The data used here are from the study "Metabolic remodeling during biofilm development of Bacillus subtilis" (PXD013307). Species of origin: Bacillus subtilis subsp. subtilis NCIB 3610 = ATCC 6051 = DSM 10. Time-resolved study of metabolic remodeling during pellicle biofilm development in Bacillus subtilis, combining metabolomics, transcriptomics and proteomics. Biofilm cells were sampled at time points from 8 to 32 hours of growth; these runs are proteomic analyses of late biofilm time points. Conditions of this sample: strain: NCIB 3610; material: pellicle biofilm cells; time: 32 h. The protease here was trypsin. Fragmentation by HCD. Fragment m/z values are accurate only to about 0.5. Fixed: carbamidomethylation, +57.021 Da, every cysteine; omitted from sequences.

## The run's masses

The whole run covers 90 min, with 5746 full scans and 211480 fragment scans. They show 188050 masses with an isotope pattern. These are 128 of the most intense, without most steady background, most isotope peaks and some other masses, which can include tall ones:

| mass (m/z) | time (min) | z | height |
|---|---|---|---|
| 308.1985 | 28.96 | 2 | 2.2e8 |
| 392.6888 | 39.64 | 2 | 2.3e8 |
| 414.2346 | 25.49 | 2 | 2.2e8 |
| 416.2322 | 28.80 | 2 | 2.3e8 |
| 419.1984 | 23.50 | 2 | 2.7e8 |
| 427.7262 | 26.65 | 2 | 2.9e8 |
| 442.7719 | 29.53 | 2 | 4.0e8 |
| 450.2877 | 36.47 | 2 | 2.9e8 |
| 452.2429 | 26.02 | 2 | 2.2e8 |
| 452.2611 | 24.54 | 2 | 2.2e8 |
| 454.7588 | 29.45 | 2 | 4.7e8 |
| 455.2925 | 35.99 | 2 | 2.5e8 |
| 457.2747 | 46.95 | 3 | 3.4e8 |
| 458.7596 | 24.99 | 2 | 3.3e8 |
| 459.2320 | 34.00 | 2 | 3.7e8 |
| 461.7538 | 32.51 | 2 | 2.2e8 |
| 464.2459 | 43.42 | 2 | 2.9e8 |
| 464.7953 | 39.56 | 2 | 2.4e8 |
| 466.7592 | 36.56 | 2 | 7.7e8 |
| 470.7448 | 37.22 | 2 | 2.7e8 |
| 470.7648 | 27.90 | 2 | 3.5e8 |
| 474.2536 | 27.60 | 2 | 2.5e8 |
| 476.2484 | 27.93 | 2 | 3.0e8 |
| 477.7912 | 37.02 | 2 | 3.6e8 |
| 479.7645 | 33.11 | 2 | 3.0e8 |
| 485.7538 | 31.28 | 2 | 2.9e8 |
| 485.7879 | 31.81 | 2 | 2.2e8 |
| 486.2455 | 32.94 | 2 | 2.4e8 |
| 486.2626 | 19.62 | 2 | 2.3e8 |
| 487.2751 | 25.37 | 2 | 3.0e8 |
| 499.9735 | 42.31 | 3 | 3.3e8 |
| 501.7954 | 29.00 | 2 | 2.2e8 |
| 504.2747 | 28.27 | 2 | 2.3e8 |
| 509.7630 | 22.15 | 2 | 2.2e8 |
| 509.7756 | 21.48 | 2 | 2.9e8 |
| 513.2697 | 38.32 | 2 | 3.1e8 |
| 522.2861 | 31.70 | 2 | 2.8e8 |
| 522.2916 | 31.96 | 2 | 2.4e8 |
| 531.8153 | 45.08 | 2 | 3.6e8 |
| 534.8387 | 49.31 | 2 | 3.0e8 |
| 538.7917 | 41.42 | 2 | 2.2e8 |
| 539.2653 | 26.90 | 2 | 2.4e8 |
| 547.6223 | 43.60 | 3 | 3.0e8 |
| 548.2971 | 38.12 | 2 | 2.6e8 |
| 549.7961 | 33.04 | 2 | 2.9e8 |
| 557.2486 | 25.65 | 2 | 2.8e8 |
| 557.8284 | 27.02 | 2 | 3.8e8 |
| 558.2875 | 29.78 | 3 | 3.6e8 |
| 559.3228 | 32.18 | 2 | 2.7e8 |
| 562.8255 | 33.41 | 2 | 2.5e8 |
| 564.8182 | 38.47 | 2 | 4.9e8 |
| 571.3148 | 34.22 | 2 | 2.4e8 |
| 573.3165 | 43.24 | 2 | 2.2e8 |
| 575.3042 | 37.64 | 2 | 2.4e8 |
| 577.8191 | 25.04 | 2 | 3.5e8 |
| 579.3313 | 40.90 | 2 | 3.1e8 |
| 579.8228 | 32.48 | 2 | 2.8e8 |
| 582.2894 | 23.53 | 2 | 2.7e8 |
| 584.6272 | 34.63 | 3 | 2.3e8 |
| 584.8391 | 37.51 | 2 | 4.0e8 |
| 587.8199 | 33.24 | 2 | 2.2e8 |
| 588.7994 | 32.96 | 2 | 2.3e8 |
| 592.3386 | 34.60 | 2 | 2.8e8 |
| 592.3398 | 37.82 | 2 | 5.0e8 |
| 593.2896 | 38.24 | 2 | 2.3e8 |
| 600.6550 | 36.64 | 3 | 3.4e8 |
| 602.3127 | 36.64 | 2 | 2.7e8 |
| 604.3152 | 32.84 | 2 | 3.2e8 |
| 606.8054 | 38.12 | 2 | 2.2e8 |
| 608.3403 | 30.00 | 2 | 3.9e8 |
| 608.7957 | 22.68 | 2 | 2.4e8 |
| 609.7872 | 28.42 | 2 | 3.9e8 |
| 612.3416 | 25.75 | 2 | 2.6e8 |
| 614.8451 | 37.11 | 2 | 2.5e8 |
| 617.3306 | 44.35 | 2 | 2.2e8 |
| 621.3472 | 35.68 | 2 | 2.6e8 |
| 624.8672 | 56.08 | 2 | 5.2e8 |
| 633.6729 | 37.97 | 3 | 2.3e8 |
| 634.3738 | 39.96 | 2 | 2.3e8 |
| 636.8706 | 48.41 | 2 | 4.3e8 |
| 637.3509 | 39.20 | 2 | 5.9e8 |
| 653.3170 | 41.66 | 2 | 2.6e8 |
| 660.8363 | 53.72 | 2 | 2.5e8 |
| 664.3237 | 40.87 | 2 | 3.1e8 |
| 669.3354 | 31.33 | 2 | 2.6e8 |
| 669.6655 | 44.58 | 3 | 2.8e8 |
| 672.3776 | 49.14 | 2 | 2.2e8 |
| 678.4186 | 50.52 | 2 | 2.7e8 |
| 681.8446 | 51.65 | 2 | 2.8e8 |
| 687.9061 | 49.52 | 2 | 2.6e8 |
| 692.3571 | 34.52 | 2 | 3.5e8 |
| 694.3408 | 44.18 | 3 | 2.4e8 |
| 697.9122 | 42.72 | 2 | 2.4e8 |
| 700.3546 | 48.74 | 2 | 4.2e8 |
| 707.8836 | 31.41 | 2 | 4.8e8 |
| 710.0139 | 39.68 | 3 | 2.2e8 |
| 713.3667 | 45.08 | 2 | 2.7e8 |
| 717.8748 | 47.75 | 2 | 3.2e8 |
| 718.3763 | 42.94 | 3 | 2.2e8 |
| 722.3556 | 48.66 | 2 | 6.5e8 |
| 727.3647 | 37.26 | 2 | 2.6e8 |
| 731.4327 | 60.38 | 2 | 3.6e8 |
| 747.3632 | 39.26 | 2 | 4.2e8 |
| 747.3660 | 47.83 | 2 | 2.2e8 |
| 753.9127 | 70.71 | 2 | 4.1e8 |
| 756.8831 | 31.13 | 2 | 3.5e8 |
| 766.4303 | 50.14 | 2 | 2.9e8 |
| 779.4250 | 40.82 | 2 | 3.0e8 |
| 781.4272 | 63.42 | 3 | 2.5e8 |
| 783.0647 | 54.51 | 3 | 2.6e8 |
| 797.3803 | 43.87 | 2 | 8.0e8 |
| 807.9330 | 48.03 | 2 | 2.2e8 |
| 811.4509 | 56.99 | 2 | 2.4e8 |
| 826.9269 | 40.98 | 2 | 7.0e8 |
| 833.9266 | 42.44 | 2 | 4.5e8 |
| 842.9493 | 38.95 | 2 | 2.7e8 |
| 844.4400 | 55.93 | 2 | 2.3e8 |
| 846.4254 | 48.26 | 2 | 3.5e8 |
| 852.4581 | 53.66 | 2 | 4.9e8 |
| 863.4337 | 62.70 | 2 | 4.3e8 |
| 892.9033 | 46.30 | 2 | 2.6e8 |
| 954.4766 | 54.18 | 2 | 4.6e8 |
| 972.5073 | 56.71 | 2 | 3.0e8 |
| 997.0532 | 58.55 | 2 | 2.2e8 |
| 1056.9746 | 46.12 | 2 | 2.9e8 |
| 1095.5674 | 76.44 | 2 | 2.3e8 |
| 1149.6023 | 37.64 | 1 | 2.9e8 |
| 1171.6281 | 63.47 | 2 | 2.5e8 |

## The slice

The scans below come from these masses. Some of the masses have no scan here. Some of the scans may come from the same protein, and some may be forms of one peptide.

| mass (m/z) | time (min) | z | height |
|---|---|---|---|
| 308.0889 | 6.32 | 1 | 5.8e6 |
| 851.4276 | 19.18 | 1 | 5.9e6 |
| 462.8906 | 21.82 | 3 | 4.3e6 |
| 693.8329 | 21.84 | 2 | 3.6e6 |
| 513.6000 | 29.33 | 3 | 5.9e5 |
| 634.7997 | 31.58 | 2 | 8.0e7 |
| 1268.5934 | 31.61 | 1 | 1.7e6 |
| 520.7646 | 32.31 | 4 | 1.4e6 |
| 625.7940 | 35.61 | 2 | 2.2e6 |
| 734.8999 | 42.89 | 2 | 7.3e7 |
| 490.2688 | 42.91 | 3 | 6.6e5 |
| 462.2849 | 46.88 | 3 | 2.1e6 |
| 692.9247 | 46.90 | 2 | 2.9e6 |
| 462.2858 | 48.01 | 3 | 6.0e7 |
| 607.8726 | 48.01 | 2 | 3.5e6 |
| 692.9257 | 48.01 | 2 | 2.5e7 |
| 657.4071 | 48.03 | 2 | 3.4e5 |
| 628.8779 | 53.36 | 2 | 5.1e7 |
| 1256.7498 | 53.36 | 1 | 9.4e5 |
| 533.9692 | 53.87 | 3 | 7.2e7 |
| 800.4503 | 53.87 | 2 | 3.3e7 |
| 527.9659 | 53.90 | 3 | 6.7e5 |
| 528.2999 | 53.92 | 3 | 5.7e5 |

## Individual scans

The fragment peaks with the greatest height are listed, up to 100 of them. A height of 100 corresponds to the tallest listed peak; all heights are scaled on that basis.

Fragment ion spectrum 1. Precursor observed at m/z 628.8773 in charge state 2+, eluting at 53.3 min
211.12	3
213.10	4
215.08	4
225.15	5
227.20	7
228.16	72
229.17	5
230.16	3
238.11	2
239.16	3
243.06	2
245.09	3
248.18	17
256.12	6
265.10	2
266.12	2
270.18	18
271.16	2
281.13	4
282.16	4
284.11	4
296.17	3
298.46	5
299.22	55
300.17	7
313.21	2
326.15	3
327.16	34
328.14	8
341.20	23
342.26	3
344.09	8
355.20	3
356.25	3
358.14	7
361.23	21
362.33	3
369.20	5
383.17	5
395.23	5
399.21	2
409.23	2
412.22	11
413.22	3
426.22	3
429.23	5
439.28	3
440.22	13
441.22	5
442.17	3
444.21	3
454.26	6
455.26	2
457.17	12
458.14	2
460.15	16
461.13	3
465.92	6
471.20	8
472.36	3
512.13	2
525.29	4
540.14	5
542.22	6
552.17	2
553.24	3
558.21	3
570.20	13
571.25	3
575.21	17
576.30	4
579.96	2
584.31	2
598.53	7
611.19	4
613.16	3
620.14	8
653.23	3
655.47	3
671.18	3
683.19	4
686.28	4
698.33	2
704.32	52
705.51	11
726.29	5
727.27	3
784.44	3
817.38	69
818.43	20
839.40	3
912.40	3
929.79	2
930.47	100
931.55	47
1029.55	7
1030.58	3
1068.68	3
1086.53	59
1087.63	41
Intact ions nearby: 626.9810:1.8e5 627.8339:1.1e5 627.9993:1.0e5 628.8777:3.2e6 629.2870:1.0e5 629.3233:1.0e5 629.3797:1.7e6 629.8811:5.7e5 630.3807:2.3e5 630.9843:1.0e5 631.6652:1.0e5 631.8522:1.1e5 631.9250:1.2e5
Top candidate: AVGVLIEDVLTK - 0.99
From: Aerobic glycerol-3-phosphate dehydrogenase (glpD, P18158)
Annotated peaks:
228.16  b_3+
248.18  y_2+
299.22  a_4+
327.16  b_4+
361.23  y_3+
362.33  y_3+ M+1
412.22  a_5+
440.22  b_5+
441.22  b_5+ M+1
457.17  y_8-H2O++ or y_8-NH3++
460.15  y_4+
461.13  y_4+ M+1
553.24  b_6+
558.21  y_5-NH3+
575.21  y_5+
576.30  y_5+ M+1
620.14  precursor-H2O++
686.28  y_6-H2O+
704.32  y_6+
705.51  y_6+ M+1
817.38  y_7+
818.43  y_7+ M+1
930.47  y_8+
931.55  y_8+ M+1
1029.55  y_9+
1030.58  y_9+ M+1
1086.53  y_10+
1087.63  y_10+ M+1

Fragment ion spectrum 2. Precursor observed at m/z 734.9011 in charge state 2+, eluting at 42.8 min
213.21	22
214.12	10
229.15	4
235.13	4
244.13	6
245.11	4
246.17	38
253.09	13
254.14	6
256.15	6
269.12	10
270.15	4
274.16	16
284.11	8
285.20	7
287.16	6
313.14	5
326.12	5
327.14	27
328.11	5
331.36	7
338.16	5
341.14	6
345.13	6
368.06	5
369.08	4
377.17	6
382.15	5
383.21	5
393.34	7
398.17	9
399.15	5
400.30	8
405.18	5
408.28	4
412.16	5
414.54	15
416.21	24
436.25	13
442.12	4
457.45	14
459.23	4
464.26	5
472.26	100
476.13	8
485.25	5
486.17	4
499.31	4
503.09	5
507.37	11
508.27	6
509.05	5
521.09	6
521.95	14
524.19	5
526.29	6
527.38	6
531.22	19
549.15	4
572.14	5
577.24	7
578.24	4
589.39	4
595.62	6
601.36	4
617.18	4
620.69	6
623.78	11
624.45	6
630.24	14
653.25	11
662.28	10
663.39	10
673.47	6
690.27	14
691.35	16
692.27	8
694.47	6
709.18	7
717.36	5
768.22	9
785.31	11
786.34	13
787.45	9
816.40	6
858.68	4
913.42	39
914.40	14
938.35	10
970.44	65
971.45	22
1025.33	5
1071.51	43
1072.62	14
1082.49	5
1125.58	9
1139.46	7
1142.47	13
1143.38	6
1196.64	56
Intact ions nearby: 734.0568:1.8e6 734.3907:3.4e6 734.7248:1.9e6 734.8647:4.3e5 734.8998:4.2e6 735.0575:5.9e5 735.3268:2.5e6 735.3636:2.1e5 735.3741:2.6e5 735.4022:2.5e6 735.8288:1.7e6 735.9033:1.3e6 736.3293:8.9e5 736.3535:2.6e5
Top candidate: IVNATGPWVDQLR - 0.99
From: Aerobic glycerol-3-phosphate dehydrogenase (glpD, P18158)
Annotated peaks:
213.21  b_2+
327.14  b_3+
398.17  b_4+
416.21  y_3+
457.45  y_7++
499.31  b_5+
531.22  y_4+
630.24  y_5+
653.25  b_7+
816.40  y_6+
913.42  y_7+
914.40  y_7+ M+1
938.35  b_9+
970.44  y_8+
971.45  y_8+ M+1
1071.51  y_9+
1072.62  y_9+ M+1
1125.58  y_10-NH3+
1142.47  y_10+
1143.38  y_10+ M+1

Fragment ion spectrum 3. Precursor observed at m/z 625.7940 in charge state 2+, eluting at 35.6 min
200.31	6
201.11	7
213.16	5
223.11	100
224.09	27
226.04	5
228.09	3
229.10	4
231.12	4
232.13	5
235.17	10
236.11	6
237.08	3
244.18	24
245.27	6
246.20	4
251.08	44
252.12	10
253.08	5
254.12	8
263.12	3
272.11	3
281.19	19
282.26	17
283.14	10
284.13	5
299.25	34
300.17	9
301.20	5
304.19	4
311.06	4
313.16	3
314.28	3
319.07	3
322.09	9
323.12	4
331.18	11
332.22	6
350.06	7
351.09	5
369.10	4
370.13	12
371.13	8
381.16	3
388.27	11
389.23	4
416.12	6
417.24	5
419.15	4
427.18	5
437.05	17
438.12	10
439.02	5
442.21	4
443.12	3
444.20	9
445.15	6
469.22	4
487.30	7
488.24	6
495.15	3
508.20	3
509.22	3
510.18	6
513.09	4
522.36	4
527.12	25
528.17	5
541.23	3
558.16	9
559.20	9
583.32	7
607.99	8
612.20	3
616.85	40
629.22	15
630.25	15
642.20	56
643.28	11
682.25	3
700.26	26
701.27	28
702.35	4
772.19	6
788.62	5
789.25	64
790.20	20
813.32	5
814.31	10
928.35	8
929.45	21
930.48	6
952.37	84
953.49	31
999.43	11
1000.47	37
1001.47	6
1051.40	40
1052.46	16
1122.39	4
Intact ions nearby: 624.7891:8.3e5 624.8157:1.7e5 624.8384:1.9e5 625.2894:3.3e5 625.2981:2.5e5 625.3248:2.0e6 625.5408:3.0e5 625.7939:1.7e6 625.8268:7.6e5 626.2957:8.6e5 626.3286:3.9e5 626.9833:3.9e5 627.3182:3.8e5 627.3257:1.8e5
Top candidate: QAVYFDT(-h2o)PDGR - 0.85
From: Aerobic glycerol-3-phosphate dehydrogenase (glpD, P18158)
Annotated peaks:
232.13  y_2+
281.19  b_3-H2O+
299.25  b_3+
322.09  y_6++
427.18  y_4-NH3+
444.20  b_4-H2O+ or y_4+
509.22  y_5-H2O+
510.18  y_5-NH3+
527.12  y_5+
528.17  y_5+ M+1
616.85  precursor-H2O++
642.20  y_6+
643.28  y_6+ M+1
789.25  y_7+
790.20  y_7+ M+1
952.37  y_8+
953.49  y_8+ M+1
1051.40  y_9+
1052.46  y_9+ M+1
1122.39  y_10+

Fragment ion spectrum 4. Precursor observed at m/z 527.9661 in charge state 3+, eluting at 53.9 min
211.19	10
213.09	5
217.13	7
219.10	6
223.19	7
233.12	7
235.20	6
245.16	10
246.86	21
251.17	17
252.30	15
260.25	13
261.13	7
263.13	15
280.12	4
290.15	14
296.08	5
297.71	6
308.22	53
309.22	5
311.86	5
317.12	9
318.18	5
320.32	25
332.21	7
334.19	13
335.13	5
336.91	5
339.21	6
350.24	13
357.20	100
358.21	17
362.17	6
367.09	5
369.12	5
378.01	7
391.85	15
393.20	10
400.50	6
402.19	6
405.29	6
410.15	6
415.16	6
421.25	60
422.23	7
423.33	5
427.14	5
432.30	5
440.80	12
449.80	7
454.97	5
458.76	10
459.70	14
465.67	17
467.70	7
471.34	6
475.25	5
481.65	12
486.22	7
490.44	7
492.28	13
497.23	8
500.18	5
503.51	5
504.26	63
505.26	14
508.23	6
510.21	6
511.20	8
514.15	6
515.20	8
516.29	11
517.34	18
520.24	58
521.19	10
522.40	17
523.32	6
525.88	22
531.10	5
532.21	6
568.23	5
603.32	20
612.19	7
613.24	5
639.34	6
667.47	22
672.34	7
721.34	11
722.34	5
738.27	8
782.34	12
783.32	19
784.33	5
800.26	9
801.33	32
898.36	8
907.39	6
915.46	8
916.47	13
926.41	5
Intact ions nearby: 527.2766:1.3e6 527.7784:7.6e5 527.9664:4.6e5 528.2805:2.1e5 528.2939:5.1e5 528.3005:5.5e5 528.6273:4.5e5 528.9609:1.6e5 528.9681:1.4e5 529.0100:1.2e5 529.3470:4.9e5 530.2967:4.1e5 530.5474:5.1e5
Top candidate: GIHLVFDQS(-h2o)VFPLK - 0.90
From: Aerobic glycerol-3-phosphate dehydrogenase (glpD, P18158)
Annotated peaks:
211.19  b_4++
260.25  y_2+
280.12  a_3+
290.15  b_3-H2O+
308.22  b_3+
334.19  b_6++
339.21  y_3-H2O+
357.20  y_3+
358.21  y_3+ M+1
391.85  b_7++ or y_7-H2O++
393.20  a_4+
421.25  b_4+
422.23  b_4+ M+1
486.22  y_4-H2O+
492.28  a_5+
504.26  y_4+
505.26  y_4+ M+1
520.24  b_5+
521.19  b_5+ M+1
603.32  y_5+
667.47  b_6+
672.34  y_6+
782.34  b_7+
915.46  y_8+

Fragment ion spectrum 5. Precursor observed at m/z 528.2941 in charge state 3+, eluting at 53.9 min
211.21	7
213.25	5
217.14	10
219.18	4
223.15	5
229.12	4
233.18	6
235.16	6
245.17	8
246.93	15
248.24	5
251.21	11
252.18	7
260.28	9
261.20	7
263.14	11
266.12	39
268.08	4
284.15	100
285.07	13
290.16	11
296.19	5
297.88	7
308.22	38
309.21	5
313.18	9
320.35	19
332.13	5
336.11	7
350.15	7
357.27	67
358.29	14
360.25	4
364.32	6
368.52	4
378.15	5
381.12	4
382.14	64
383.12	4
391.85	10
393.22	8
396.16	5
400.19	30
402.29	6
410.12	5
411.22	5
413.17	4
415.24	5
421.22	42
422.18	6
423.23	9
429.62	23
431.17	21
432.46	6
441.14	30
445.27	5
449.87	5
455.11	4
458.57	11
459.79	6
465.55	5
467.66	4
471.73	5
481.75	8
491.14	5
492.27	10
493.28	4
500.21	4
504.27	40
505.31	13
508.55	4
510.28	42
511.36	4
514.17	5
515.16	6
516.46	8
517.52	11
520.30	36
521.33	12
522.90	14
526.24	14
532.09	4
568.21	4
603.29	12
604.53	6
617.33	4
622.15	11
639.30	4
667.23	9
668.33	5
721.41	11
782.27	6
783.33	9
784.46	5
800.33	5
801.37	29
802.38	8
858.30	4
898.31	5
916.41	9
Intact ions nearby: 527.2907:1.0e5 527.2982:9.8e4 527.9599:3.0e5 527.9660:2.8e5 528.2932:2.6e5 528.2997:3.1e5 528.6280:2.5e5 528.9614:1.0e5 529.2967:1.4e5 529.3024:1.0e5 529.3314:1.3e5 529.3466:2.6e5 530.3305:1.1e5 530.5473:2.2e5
Compared with scan 4, this peptide measures about 0.98 Da heavier. Shared peaks include scan 4's b_3+, b_4+, b_5+, b_6+, y_2+, y_3+, y_4+ and y_5+.
Top candidate: GIHLVFDQ(-nh3)SVFPLK - 0.75
From: Aerobic glycerol-3-phosphate dehydrogenase (glpD, P18158), if the peptide is right
Annotated peaks:
260.28  y_2+
290.16  b_3-H2O+
308.22  b_3+
357.27  y_3+
358.29  y_3+ M+1
391.85  b_7++
421.22  b_4+
422.18  b_4+ M+1
458.57  y_8++
481.75  b_9-H2O++
492.27  a_5+
504.27  y_4+
505.31  y_4+ M+1
520.30  b_5+
521.33  b_5+ M+1
603.29  y_5+
667.23  b_6+
668.33  b_6+ M+1
801.37  y_7+
802.38  y_7+ M+1
916.41  y_8+

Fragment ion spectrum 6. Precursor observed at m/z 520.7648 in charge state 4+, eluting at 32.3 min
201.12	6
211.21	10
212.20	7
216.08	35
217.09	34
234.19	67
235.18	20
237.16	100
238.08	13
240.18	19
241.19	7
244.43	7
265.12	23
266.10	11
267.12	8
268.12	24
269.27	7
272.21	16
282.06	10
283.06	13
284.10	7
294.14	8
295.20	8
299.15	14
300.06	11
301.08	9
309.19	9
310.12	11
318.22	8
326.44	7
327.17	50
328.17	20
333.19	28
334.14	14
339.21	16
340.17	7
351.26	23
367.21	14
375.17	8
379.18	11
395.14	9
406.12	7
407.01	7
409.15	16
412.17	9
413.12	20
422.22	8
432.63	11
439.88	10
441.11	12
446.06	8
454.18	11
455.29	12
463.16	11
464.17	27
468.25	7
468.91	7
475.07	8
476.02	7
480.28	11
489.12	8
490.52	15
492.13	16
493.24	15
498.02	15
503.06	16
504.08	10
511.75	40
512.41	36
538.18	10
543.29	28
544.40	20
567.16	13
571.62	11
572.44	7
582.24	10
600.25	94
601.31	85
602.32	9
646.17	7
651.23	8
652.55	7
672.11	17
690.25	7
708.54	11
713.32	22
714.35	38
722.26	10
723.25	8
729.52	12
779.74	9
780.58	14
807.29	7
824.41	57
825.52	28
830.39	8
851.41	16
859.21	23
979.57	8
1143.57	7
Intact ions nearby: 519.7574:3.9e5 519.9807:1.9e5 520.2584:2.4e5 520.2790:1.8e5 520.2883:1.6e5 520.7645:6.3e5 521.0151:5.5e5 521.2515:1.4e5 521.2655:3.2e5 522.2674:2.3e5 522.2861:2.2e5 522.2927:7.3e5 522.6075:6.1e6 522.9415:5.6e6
Top candidate: TYVGTTDTVYKEALEHPR - 0.99
From: Aerobic glycerol-3-phosphate dehydrogenase (glpD, P18158)
Annotated peaks:
237.16  a_2+
265.12  b_2+
272.21  y_2+
326.44  y_5++
409.15  y_3+
490.52  y_8++
538.18  y_4+
651.23  y_5+
672.11  y_11++
722.26  y_6+
729.52  y_12++
830.39  y_14++
851.41  y_7+
859.21  y_15++
979.57  y_8+

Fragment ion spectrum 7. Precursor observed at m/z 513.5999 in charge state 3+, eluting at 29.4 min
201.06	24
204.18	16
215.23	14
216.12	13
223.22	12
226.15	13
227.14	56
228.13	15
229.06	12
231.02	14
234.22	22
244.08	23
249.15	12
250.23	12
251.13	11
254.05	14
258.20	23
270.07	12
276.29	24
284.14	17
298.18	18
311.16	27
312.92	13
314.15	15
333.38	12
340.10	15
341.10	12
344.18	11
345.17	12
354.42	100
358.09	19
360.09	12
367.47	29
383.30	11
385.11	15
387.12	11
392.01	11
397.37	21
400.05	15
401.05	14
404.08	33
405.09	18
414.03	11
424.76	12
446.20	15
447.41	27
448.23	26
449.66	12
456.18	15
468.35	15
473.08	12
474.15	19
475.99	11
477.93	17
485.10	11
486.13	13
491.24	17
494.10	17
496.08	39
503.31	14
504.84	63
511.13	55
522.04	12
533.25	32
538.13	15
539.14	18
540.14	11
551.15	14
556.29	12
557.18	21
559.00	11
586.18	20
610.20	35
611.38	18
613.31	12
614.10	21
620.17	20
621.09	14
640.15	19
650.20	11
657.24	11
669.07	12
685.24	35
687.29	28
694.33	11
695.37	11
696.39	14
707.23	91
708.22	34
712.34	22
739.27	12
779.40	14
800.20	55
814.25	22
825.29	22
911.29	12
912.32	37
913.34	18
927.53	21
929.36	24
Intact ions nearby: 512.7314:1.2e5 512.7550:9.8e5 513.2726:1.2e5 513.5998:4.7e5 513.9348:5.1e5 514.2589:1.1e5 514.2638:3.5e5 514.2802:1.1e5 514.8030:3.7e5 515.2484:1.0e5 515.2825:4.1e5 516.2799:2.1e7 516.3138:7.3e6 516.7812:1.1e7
Top candidate: EAVKFGAEPVNYSK - 0.99
From: Aerobic glycerol-3-phosphate dehydrogenase (glpD, P18158)
Annotated peaks:
201.06  b_2+
494.10  y_4-NH3+
511.13  y_4+
556.29  y_10++
557.18  b_5-H2O+
610.20  y_5+
611.38  y_5+ M+1
685.24  b_7-H2O+
707.23  y_6+
708.22  y_6+ M+1
929.36  b_9+

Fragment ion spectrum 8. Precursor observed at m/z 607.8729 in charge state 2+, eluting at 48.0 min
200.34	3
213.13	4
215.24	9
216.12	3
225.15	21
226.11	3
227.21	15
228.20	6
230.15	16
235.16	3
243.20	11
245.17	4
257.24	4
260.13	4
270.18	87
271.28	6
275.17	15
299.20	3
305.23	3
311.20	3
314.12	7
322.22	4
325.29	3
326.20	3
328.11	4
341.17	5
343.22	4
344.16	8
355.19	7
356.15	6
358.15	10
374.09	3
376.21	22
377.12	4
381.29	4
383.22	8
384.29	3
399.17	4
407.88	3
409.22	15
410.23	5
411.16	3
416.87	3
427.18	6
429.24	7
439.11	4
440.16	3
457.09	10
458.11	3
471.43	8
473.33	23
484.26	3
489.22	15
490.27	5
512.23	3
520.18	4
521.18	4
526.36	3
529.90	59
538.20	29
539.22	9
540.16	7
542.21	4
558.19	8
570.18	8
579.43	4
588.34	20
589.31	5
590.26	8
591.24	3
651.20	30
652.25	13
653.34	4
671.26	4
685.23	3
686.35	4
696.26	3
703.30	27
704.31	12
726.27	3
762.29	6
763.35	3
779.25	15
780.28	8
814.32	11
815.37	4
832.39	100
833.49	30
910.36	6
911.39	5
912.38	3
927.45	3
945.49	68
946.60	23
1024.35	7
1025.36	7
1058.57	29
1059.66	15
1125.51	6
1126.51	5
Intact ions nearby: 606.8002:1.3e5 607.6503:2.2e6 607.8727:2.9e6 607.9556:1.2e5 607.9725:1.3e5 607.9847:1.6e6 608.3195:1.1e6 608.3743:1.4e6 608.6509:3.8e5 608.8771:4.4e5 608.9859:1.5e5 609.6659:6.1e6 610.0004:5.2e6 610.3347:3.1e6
Top candidate: GVLIEDVLTKK - 0.99
From: Aerobic glycerol-3-phosphate dehydrogenase (glpD, P18158)
Annotated peaks:
270.18  b_3+
275.17  y_2+
355.19  a_4+
358.15  y_3-H2O+
376.21  y_3+
377.12  y_3+ M+1
383.22  b_4+
384.29  b_4+ M+1
473.33  y_8++
484.26  a_5+
489.22  y_4+
490.27  y_4+ M+1
512.23  b_5+
529.90  y_9++
588.34  y_5+
589.31  y_5+ M+1
686.35  y_6-NH3+
703.30  y_6+
704.31  y_6+ M+1
726.27  b_7+
814.32  y_7-H2O+
832.39  y_7+
833.49  y_7+ M+1
927.45  y_8-H2O+
945.49  y_8+
946.60  y_8+ M+1
1058.57  y_9+
1059.66  y_9+ M+1

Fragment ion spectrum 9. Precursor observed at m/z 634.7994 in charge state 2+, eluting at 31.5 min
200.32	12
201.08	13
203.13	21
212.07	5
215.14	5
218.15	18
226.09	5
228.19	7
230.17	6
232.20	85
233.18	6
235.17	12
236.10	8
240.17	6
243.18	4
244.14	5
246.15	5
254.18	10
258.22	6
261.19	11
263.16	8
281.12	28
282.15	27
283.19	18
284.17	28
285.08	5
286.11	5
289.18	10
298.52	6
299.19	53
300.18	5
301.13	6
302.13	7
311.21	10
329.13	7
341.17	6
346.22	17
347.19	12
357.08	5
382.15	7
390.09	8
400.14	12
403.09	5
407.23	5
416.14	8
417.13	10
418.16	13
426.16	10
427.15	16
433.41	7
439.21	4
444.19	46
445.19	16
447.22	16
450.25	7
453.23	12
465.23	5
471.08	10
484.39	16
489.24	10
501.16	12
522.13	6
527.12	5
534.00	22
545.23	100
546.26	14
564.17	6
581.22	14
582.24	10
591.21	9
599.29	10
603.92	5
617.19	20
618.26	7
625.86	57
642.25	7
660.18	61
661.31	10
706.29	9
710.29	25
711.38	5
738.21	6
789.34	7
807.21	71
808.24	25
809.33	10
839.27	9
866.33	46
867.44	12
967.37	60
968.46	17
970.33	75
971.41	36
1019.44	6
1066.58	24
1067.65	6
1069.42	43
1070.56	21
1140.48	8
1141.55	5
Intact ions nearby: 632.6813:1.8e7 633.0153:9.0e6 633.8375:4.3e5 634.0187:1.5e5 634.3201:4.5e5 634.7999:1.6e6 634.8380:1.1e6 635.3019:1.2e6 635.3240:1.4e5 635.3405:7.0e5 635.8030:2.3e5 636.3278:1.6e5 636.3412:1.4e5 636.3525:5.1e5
Relative to scan 3, the neutral mass is about 18.01 Da heavier. The peaks in common include scan 3's b_3+ and y_2+. Moved by the same mass: scan 3's y_5+ to 545.23, y_6+ to 660.18, y_7+ to 807.21, y_8+ to 970.33, y_9+ to 1069.42.
Top candidate: QAVYFDTPDGR - 0.99
From: Aerobic glycerol-3-phosphate dehydrogenase (glpD, P18158)
Annotated peaks:
215.14  y_2-NH3+
232.20  y_2+
281.12  b_3-H2O+
299.19  b_3+
329.13  y_3-H2O+
426.16  y_4-H2O+
427.15  y_4-NH3+
444.19  y_4+
527.12  y_5-H2O+
545.23  y_5+
546.26  y_5+ M+1
591.21  b_5-H2O+
625.86  precursor-H2O++
642.25  y_6-H2O+
660.18  y_6+
661.31  y_6+ M+1
706.29  b_6-H2O+
789.34  y_7-H2O+
807.21  y_7+
808.24  y_7+ M+1
970.33  y_8+
971.41  y_8+ M+1
1019.44  b_9-H2O+
1069.42  y_9+
1070.56  y_9+ M+1
1140.48  y_10+
1141.55  y_10+ M+1

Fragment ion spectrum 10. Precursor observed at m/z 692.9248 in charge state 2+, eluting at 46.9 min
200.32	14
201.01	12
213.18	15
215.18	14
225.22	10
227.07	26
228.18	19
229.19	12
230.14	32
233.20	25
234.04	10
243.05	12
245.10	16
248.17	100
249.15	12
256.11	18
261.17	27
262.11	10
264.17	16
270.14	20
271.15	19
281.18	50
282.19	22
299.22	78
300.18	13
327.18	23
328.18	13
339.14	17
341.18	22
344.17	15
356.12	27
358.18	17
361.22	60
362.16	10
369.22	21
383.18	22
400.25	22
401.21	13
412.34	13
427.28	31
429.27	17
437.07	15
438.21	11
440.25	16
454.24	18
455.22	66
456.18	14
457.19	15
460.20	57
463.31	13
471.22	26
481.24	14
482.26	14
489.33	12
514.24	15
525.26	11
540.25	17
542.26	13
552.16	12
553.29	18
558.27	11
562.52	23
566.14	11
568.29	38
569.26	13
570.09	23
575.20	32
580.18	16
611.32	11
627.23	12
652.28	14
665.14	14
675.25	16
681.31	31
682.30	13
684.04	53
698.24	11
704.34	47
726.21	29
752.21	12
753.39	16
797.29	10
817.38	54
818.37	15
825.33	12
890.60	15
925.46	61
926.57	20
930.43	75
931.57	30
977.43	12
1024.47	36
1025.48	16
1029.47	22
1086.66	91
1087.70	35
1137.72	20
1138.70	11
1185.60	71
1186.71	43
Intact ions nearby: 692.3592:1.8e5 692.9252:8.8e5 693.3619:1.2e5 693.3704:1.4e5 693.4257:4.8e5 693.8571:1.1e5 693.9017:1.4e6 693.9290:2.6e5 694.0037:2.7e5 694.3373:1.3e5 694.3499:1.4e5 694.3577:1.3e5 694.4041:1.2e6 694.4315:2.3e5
Against scan 1, the neutral mass is about 128.10 Da heavier. Recurring here: scan 1's y_3+, y_4+, y_5+, y_6+, y_7+, y_8+, y_9+ and y_10+. Shifted by that mass: that scan's b_3+ to 356.12 (b_4+ here), b_4+ to 455.22 (b_5+ here), b_5+ to 568.29 (b_6+ here), b_6+ to 681.31 (b_7+ here).
Top candidate: KAVGVLIEDVLTK - 0.99
From: Aerobic glycerol-3-phosphate dehydrogenase (glpD, P18158)
Annotated peaks:
248.17  y_2+
281.18  b_3-H2O+
299.22  b_3+
339.14  b_4-NH3+
344.17  y_3-NH3+
356.12  b_4+
361.22  y_3+
362.16  y_3+ M+1
455.22  b_5+
456.18  b_5+ M+1
460.20  y_4+
558.27  y_5-NH3+
568.29  b_6+
569.26  b_6+ M+1
575.20  y_5+
681.31  b_7+
682.30  b_7+ M+1
684.04  precursor-H2O++
704.34  y_6+
817.38  y_7+
818.37  y_7+ M+1
925.46  b_9+
926.57  b_9+ M+1
930.43  y_8+
931.57  y_8+ M+1
1024.47  b_10+
1025.48  b_10+ M+1
1029.47  y_9+
1086.66  y_10+
1087.70  y_10+ M+1
1185.60  y_11+
1186.71  y_11+ M+1

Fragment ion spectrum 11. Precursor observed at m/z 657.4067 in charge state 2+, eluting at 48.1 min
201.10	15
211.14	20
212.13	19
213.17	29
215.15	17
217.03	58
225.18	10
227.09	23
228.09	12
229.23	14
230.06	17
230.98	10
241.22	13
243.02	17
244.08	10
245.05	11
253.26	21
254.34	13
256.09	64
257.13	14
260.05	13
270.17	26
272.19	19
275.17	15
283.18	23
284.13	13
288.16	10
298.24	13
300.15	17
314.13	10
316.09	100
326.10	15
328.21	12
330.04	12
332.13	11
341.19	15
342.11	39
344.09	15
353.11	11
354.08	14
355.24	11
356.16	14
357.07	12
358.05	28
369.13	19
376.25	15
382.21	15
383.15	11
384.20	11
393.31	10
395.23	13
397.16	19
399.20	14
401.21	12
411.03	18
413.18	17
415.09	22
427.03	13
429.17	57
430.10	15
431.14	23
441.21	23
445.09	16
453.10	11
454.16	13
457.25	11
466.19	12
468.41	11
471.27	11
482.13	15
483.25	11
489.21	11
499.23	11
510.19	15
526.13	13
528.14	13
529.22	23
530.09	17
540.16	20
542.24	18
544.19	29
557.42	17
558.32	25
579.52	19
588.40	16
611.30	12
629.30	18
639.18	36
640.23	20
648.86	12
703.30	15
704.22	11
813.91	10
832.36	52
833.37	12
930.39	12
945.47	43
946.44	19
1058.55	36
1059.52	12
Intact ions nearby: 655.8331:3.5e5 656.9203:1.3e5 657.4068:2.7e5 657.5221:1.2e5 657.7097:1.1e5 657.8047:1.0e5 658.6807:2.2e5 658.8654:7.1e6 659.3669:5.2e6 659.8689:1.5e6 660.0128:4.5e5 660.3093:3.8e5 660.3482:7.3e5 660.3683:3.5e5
Relative to scan 8, the neutral mass is about 99.07 Da heavier. The two peak together, so the shorter may have broken off the longer in the ion source. Shared peaks include that scan's y_2+, y_3+, y_4+, y_5+, y_6+, y_7+, y_8+ and y_9+. Moved by the same mass: that scan's b_3+ to 369.13 (b_4+ here), b_4+ to 482.13 (b_5+ here), b_5+ to 611.30 (b_6+ here).
Top candidate: VGVLIEDVLTKK - 0.99
From: Aerobic glycerol-3-phosphate dehydrogenase (glpD, P18158)
Annotated peaks:
256.09  b_3+
275.17  y_2+
341.19  a_4+
369.13  b_4+
376.25  y_3+
482.13  b_5+
489.21  y_4+
588.40  y_5+
611.30  b_6+
703.30  y_6+
832.36  y_7+
833.37  y_7+ M+1
945.47  y_8+
946.44  y_8+ M+1
1058.55  y_9+
1059.52  y_9+ M+1

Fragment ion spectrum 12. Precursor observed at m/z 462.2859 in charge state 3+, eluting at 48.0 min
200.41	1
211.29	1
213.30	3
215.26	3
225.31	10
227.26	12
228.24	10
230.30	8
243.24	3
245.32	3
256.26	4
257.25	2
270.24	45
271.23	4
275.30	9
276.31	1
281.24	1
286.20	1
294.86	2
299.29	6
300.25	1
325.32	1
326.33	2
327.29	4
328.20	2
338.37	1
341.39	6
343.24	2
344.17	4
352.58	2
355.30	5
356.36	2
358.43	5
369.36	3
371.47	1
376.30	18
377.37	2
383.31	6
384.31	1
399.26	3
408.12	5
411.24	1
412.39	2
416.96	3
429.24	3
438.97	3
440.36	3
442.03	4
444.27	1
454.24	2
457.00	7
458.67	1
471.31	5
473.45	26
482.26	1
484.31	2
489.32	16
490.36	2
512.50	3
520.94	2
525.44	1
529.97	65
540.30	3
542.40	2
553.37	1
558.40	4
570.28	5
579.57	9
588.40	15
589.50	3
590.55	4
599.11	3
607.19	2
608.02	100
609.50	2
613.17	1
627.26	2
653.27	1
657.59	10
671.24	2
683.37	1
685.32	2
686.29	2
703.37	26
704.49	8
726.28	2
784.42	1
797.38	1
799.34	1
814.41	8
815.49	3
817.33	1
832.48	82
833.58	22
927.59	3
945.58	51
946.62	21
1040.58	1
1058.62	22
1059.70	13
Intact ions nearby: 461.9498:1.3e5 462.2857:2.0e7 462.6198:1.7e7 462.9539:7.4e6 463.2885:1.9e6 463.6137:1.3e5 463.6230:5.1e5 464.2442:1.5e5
Compared with scan 11, this peptide measures about 71.04 Da heavier. The two peak together, so the shorter may have broken off the longer in the ion source. The peaks in common include scan 11's y_2+, y_3+, y_4+, y_5+, y_6+, y_7+, y_8+ and y_9+. Moved by the same mass: scan 11's b_3+ to 327.29 (b_4+ here), b_4+ to 440.36 (b_5+ here).
Top candidate: AVGVLIEDVLTKK - 0.99
From: Aerobic glycerol-3-phosphate dehydrogenase (glpD, P18158)
Annotated peaks:
275.30  y_2+
327.29  b_4+
376.30  y_3+
377.37  y_3+ M+1
399.26  b_8++
416.96  y_7++
440.36  b_5+
471.31  y_4-H2O+
473.45  y_8++
489.32  y_4+
490.36  y_4+ M+1
529.97  y_9++
579.57  y_10++
588.40  y_5+
589.50  y_5+ M+1
608.02  y_11++
657.59  y_12++
703.37  y_6+
704.49  y_6+ M+1
832.48  y_7+
833.58  y_7+ M+1
927.59  y_8-H2O+
945.58  y_8+
946.62  y_8+ M+1
1058.62  y_9+
1059.70  y_9+ M+1

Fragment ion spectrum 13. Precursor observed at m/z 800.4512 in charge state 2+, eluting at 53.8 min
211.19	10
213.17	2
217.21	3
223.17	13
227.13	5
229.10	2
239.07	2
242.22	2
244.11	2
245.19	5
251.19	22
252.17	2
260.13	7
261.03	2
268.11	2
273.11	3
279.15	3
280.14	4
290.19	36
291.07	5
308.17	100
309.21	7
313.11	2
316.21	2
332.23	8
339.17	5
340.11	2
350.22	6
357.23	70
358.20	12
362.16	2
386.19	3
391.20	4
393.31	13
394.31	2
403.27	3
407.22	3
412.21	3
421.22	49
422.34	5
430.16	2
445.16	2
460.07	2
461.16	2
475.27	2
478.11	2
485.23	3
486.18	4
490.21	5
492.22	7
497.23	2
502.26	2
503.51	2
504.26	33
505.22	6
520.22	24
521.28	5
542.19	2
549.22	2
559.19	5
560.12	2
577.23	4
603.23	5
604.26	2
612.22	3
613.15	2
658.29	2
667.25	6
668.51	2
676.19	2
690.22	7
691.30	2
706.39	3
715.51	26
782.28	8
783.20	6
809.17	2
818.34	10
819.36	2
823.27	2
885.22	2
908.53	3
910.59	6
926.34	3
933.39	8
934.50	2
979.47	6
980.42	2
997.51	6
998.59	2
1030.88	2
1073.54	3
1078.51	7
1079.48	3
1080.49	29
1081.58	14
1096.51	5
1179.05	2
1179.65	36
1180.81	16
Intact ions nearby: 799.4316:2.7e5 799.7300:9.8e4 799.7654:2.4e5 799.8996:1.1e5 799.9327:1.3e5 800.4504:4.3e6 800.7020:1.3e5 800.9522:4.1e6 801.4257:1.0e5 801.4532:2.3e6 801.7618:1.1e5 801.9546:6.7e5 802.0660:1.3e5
Against scan 4, this peptide measures about 18.01 Da heavier. The peaks in common include that scan's b_4+, b_5+, b_6+, b_7+, y_2+, y_3+, y_4+ and y_5+. Moved by the same mass: that scan's y_8+ to 933.39.
Top candidate: GIHLVFDQSVFPLK - 0.99
From: Aerobic glycerol-3-phosphate dehydrogenase (glpD, P18158)
Annotated peaks:
260.13  y_2+
280.14  a_3+
290.19  b_3-H2O+
308.17  b_3+
339.17  y_3-H2O+
357.23  y_3+
358.20  y_3+ M+1
393.31  a_4+
403.27  b_4-H2O+
421.22  b_4+
422.34  b_4+ M+1
492.22  a_5+
504.26  y_4+
505.22  y_4+ M+1
520.22  b_5+
521.28  b_5+ M+1
603.23  y_5+
604.26  y_5+ M+1
667.25  b_6+
715.51  y_12++
782.28  b_7+
818.34  y_7+
819.36  y_7+ M+1
933.39  y_8+
934.50  y_8+ M+1
979.47  b_9-H2O+
997.51  b_9+
998.59  b_9+ M+1
1078.51  b_10-H2O+
1080.49  y_9+
1081.58  y_9+ M+1
1096.51  b_10+
1179.65  y_10+
1180.81  y_10+ M+1

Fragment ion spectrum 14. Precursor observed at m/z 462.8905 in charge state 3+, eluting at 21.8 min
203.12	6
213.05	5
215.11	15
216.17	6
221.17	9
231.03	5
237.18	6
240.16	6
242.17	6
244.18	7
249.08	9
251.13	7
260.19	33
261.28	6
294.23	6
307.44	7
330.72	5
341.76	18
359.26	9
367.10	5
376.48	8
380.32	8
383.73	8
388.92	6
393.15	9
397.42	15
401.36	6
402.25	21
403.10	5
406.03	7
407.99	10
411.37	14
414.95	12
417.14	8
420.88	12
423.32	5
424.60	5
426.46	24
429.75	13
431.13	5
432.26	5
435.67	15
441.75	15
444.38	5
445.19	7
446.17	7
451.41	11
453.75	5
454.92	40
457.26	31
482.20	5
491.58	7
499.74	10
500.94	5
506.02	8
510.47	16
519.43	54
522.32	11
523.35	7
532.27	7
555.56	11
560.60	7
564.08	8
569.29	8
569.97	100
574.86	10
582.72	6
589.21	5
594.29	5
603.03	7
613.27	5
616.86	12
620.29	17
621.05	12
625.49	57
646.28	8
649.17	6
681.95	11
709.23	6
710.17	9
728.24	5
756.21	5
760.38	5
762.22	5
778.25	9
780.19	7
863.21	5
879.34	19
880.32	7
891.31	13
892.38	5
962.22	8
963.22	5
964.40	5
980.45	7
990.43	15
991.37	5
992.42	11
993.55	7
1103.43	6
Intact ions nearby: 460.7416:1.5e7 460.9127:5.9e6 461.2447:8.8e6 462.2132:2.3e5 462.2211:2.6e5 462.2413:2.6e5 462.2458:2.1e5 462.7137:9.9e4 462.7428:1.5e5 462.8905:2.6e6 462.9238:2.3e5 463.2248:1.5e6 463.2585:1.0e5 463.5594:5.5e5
Top candidate: M(ox)TTEDRDYVIK - 0.99
From: Aerobic glycerol-3-phosphate dehydrogenase (glpD, P18158)
Annotated peaks:
221.17  a_2+
249.08  b_2+
260.19  y_2+
359.26  y_3+
380.32  y_9+++
397.42  y_6++
454.92  y_7++
457.26  precursor-H2O+++
510.47  y_8-H2O++
519.43  y_8++
522.32  y_4+
569.97  y_9++
594.29  b_5+
620.29  y_10++ or y_5-NH3+

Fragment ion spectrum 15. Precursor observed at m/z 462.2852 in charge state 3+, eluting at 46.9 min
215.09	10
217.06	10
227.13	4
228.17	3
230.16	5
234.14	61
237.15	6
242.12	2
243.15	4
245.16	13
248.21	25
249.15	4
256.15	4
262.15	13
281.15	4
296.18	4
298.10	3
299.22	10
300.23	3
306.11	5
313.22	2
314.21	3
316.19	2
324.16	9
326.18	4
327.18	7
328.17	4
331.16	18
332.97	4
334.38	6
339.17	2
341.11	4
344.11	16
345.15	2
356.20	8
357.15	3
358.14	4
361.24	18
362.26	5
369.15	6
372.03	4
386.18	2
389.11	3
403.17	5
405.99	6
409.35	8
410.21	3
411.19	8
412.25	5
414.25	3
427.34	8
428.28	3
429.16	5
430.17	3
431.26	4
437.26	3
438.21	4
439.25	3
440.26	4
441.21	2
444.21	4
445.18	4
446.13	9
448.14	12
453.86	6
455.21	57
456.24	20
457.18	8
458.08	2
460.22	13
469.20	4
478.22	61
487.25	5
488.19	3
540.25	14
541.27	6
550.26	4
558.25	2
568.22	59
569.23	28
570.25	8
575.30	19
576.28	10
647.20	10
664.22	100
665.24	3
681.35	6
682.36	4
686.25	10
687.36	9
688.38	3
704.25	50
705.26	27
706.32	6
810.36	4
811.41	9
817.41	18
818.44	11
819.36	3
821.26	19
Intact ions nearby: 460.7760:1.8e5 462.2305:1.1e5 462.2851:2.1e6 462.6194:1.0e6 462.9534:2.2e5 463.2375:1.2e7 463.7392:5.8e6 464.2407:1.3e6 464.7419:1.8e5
The same neutral mass as scan 10, at another charge and at about the same time. Recurring here: scan 10's b_6+, b_7+, y_2+, y_3+, y_4+, y_5+, y_6+ and y_7+.
Top candidate: KAVGVLIEDVLTK - 0.99
From: Aerobic glycerol-3-phosphate dehydrogenase (glpD, P18158)
Annotated peaks:
248.21  y_2+
281.15  b_3-H2O+
299.22  b_3+
356.20  b_4+
361.24  y_3+
362.26  y_3+ M+1
437.26  b_5-H2O+
455.21  b_5+
456.24  b_5+ M+1
460.22  y_4+
568.22  b_6+
575.30  y_5+
681.35  b_7+
704.25  y_6+
705.26  y_6+ M+1
810.36  b_8+
817.41  y_7+
818.44  y_7+ M+1

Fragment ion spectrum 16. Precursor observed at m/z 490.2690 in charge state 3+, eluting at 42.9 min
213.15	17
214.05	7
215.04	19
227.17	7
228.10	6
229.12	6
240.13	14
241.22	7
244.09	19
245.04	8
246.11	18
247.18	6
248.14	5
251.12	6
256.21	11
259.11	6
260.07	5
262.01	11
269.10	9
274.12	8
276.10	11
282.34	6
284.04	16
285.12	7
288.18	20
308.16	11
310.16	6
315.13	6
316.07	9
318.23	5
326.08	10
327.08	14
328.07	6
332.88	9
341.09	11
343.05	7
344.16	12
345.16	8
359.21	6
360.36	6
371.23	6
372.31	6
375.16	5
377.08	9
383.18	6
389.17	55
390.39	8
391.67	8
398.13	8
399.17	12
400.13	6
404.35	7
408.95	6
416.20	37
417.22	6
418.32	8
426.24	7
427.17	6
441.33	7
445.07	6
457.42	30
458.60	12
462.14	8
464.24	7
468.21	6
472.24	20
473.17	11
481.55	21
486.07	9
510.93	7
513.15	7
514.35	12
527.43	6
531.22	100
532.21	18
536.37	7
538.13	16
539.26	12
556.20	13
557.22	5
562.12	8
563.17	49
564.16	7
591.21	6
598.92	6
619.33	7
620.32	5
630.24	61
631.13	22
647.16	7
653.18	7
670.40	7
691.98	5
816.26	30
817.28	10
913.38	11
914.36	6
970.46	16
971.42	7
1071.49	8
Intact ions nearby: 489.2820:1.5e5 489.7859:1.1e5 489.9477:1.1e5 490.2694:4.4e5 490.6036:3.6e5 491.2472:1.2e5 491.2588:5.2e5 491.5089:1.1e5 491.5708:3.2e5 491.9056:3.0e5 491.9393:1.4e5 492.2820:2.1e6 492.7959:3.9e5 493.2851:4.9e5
The same neutral mass as scan 2, in a different charge state and at about the same time. The peaks in common include that scan's y_3+, y_4+, y_5+, y_6+, y_7+, y_7++, y_8+ and y_9+.
Top candidate: IVNATGPWVDQLR - 0.99
From: Aerobic glycerol-3-phosphate dehydrogenase (glpD, P18158)
Annotated peaks:
213.15  b_2+
288.18  y_2+
310.16  b_3-NH3+
327.08  b_3+ or b_7++
399.17  y_3-NH3+
416.20  y_3+
417.22  y_3+ M+1
457.42  y_7++
486.07  y_8++
531.22  y_4+
532.21  y_4+ M+1
536.37  y_9++
556.20  b_6+
557.22  b_6+ M+1
630.24  y_5+
631.13  y_5+ M+1
653.18  b_7+
816.26  y_6+
817.28  y_6+ M+1
913.38  y_7+
914.36  y_7+ M+1
970.46  y_8+
971.42  y_8+ M+1
1071.49  y_9+

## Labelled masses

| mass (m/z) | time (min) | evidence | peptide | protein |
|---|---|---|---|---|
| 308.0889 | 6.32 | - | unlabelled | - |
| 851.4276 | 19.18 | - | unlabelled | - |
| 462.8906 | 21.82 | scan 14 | M(ox)TTEDRDYVIK | glpD |
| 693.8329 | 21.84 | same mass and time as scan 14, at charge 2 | M(ox)TTEDRDYVIK | glpD |
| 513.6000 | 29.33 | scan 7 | EAVKFGAEPVNYSK | glpD |
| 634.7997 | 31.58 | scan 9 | QAVYFDTPDGR | glpD |
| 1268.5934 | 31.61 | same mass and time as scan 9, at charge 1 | QAVYFDTPDGR | glpD |
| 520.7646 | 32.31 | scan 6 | TYVGTTDTVYKEALEHPR | glpD |
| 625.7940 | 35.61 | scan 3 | QAVYFDT(-h2o)PDGR | glpD |
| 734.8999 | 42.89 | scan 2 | IVNATGPWVDQLR | glpD |
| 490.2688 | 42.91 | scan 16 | IVNATGPWVDQLR | glpD |
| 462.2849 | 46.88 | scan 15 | KAVGVLIEDVLTK | glpD |
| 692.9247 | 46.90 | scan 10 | KAVGVLIEDVLTK | glpD |
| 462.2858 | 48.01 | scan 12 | AVGVLIEDVLTKK | glpD |
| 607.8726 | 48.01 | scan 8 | GVLIEDVLTKK | glpD |
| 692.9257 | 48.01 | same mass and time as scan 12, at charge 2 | AVGVLIEDVLTKK | glpD |
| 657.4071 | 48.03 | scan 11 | VGVLIEDVLTKK | glpD |
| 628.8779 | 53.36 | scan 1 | AVGVLIEDVLTK | glpD |
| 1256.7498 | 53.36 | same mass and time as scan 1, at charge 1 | AVGVLIEDVLTK | glpD |
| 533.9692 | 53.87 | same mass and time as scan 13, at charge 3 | GIHLVFDQSVFPLK | glpD |
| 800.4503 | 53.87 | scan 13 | GIHLVFDQSVFPLK | glpD |
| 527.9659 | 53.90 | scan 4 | GIHLVFDQS(-h2o)VFPLK | glpD |
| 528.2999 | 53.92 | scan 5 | GIHLVFDQ(-nh3)SVFPLK (uncertain) | glpD, if the peptide is right |

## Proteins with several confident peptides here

- Scans 1, 2, 3, 4, 6, 7, 8, 9, 10, 11, 12, 13, 14, 15 and 16: 11 peptides of Aerobic glycerol-3-phosphate dehydrogenase (glpD, P18158). These scans cover residues 183-196, 206-219, 228-240, 256-280 and 291-319 of its 555 residues. Scan 5 may belong here too.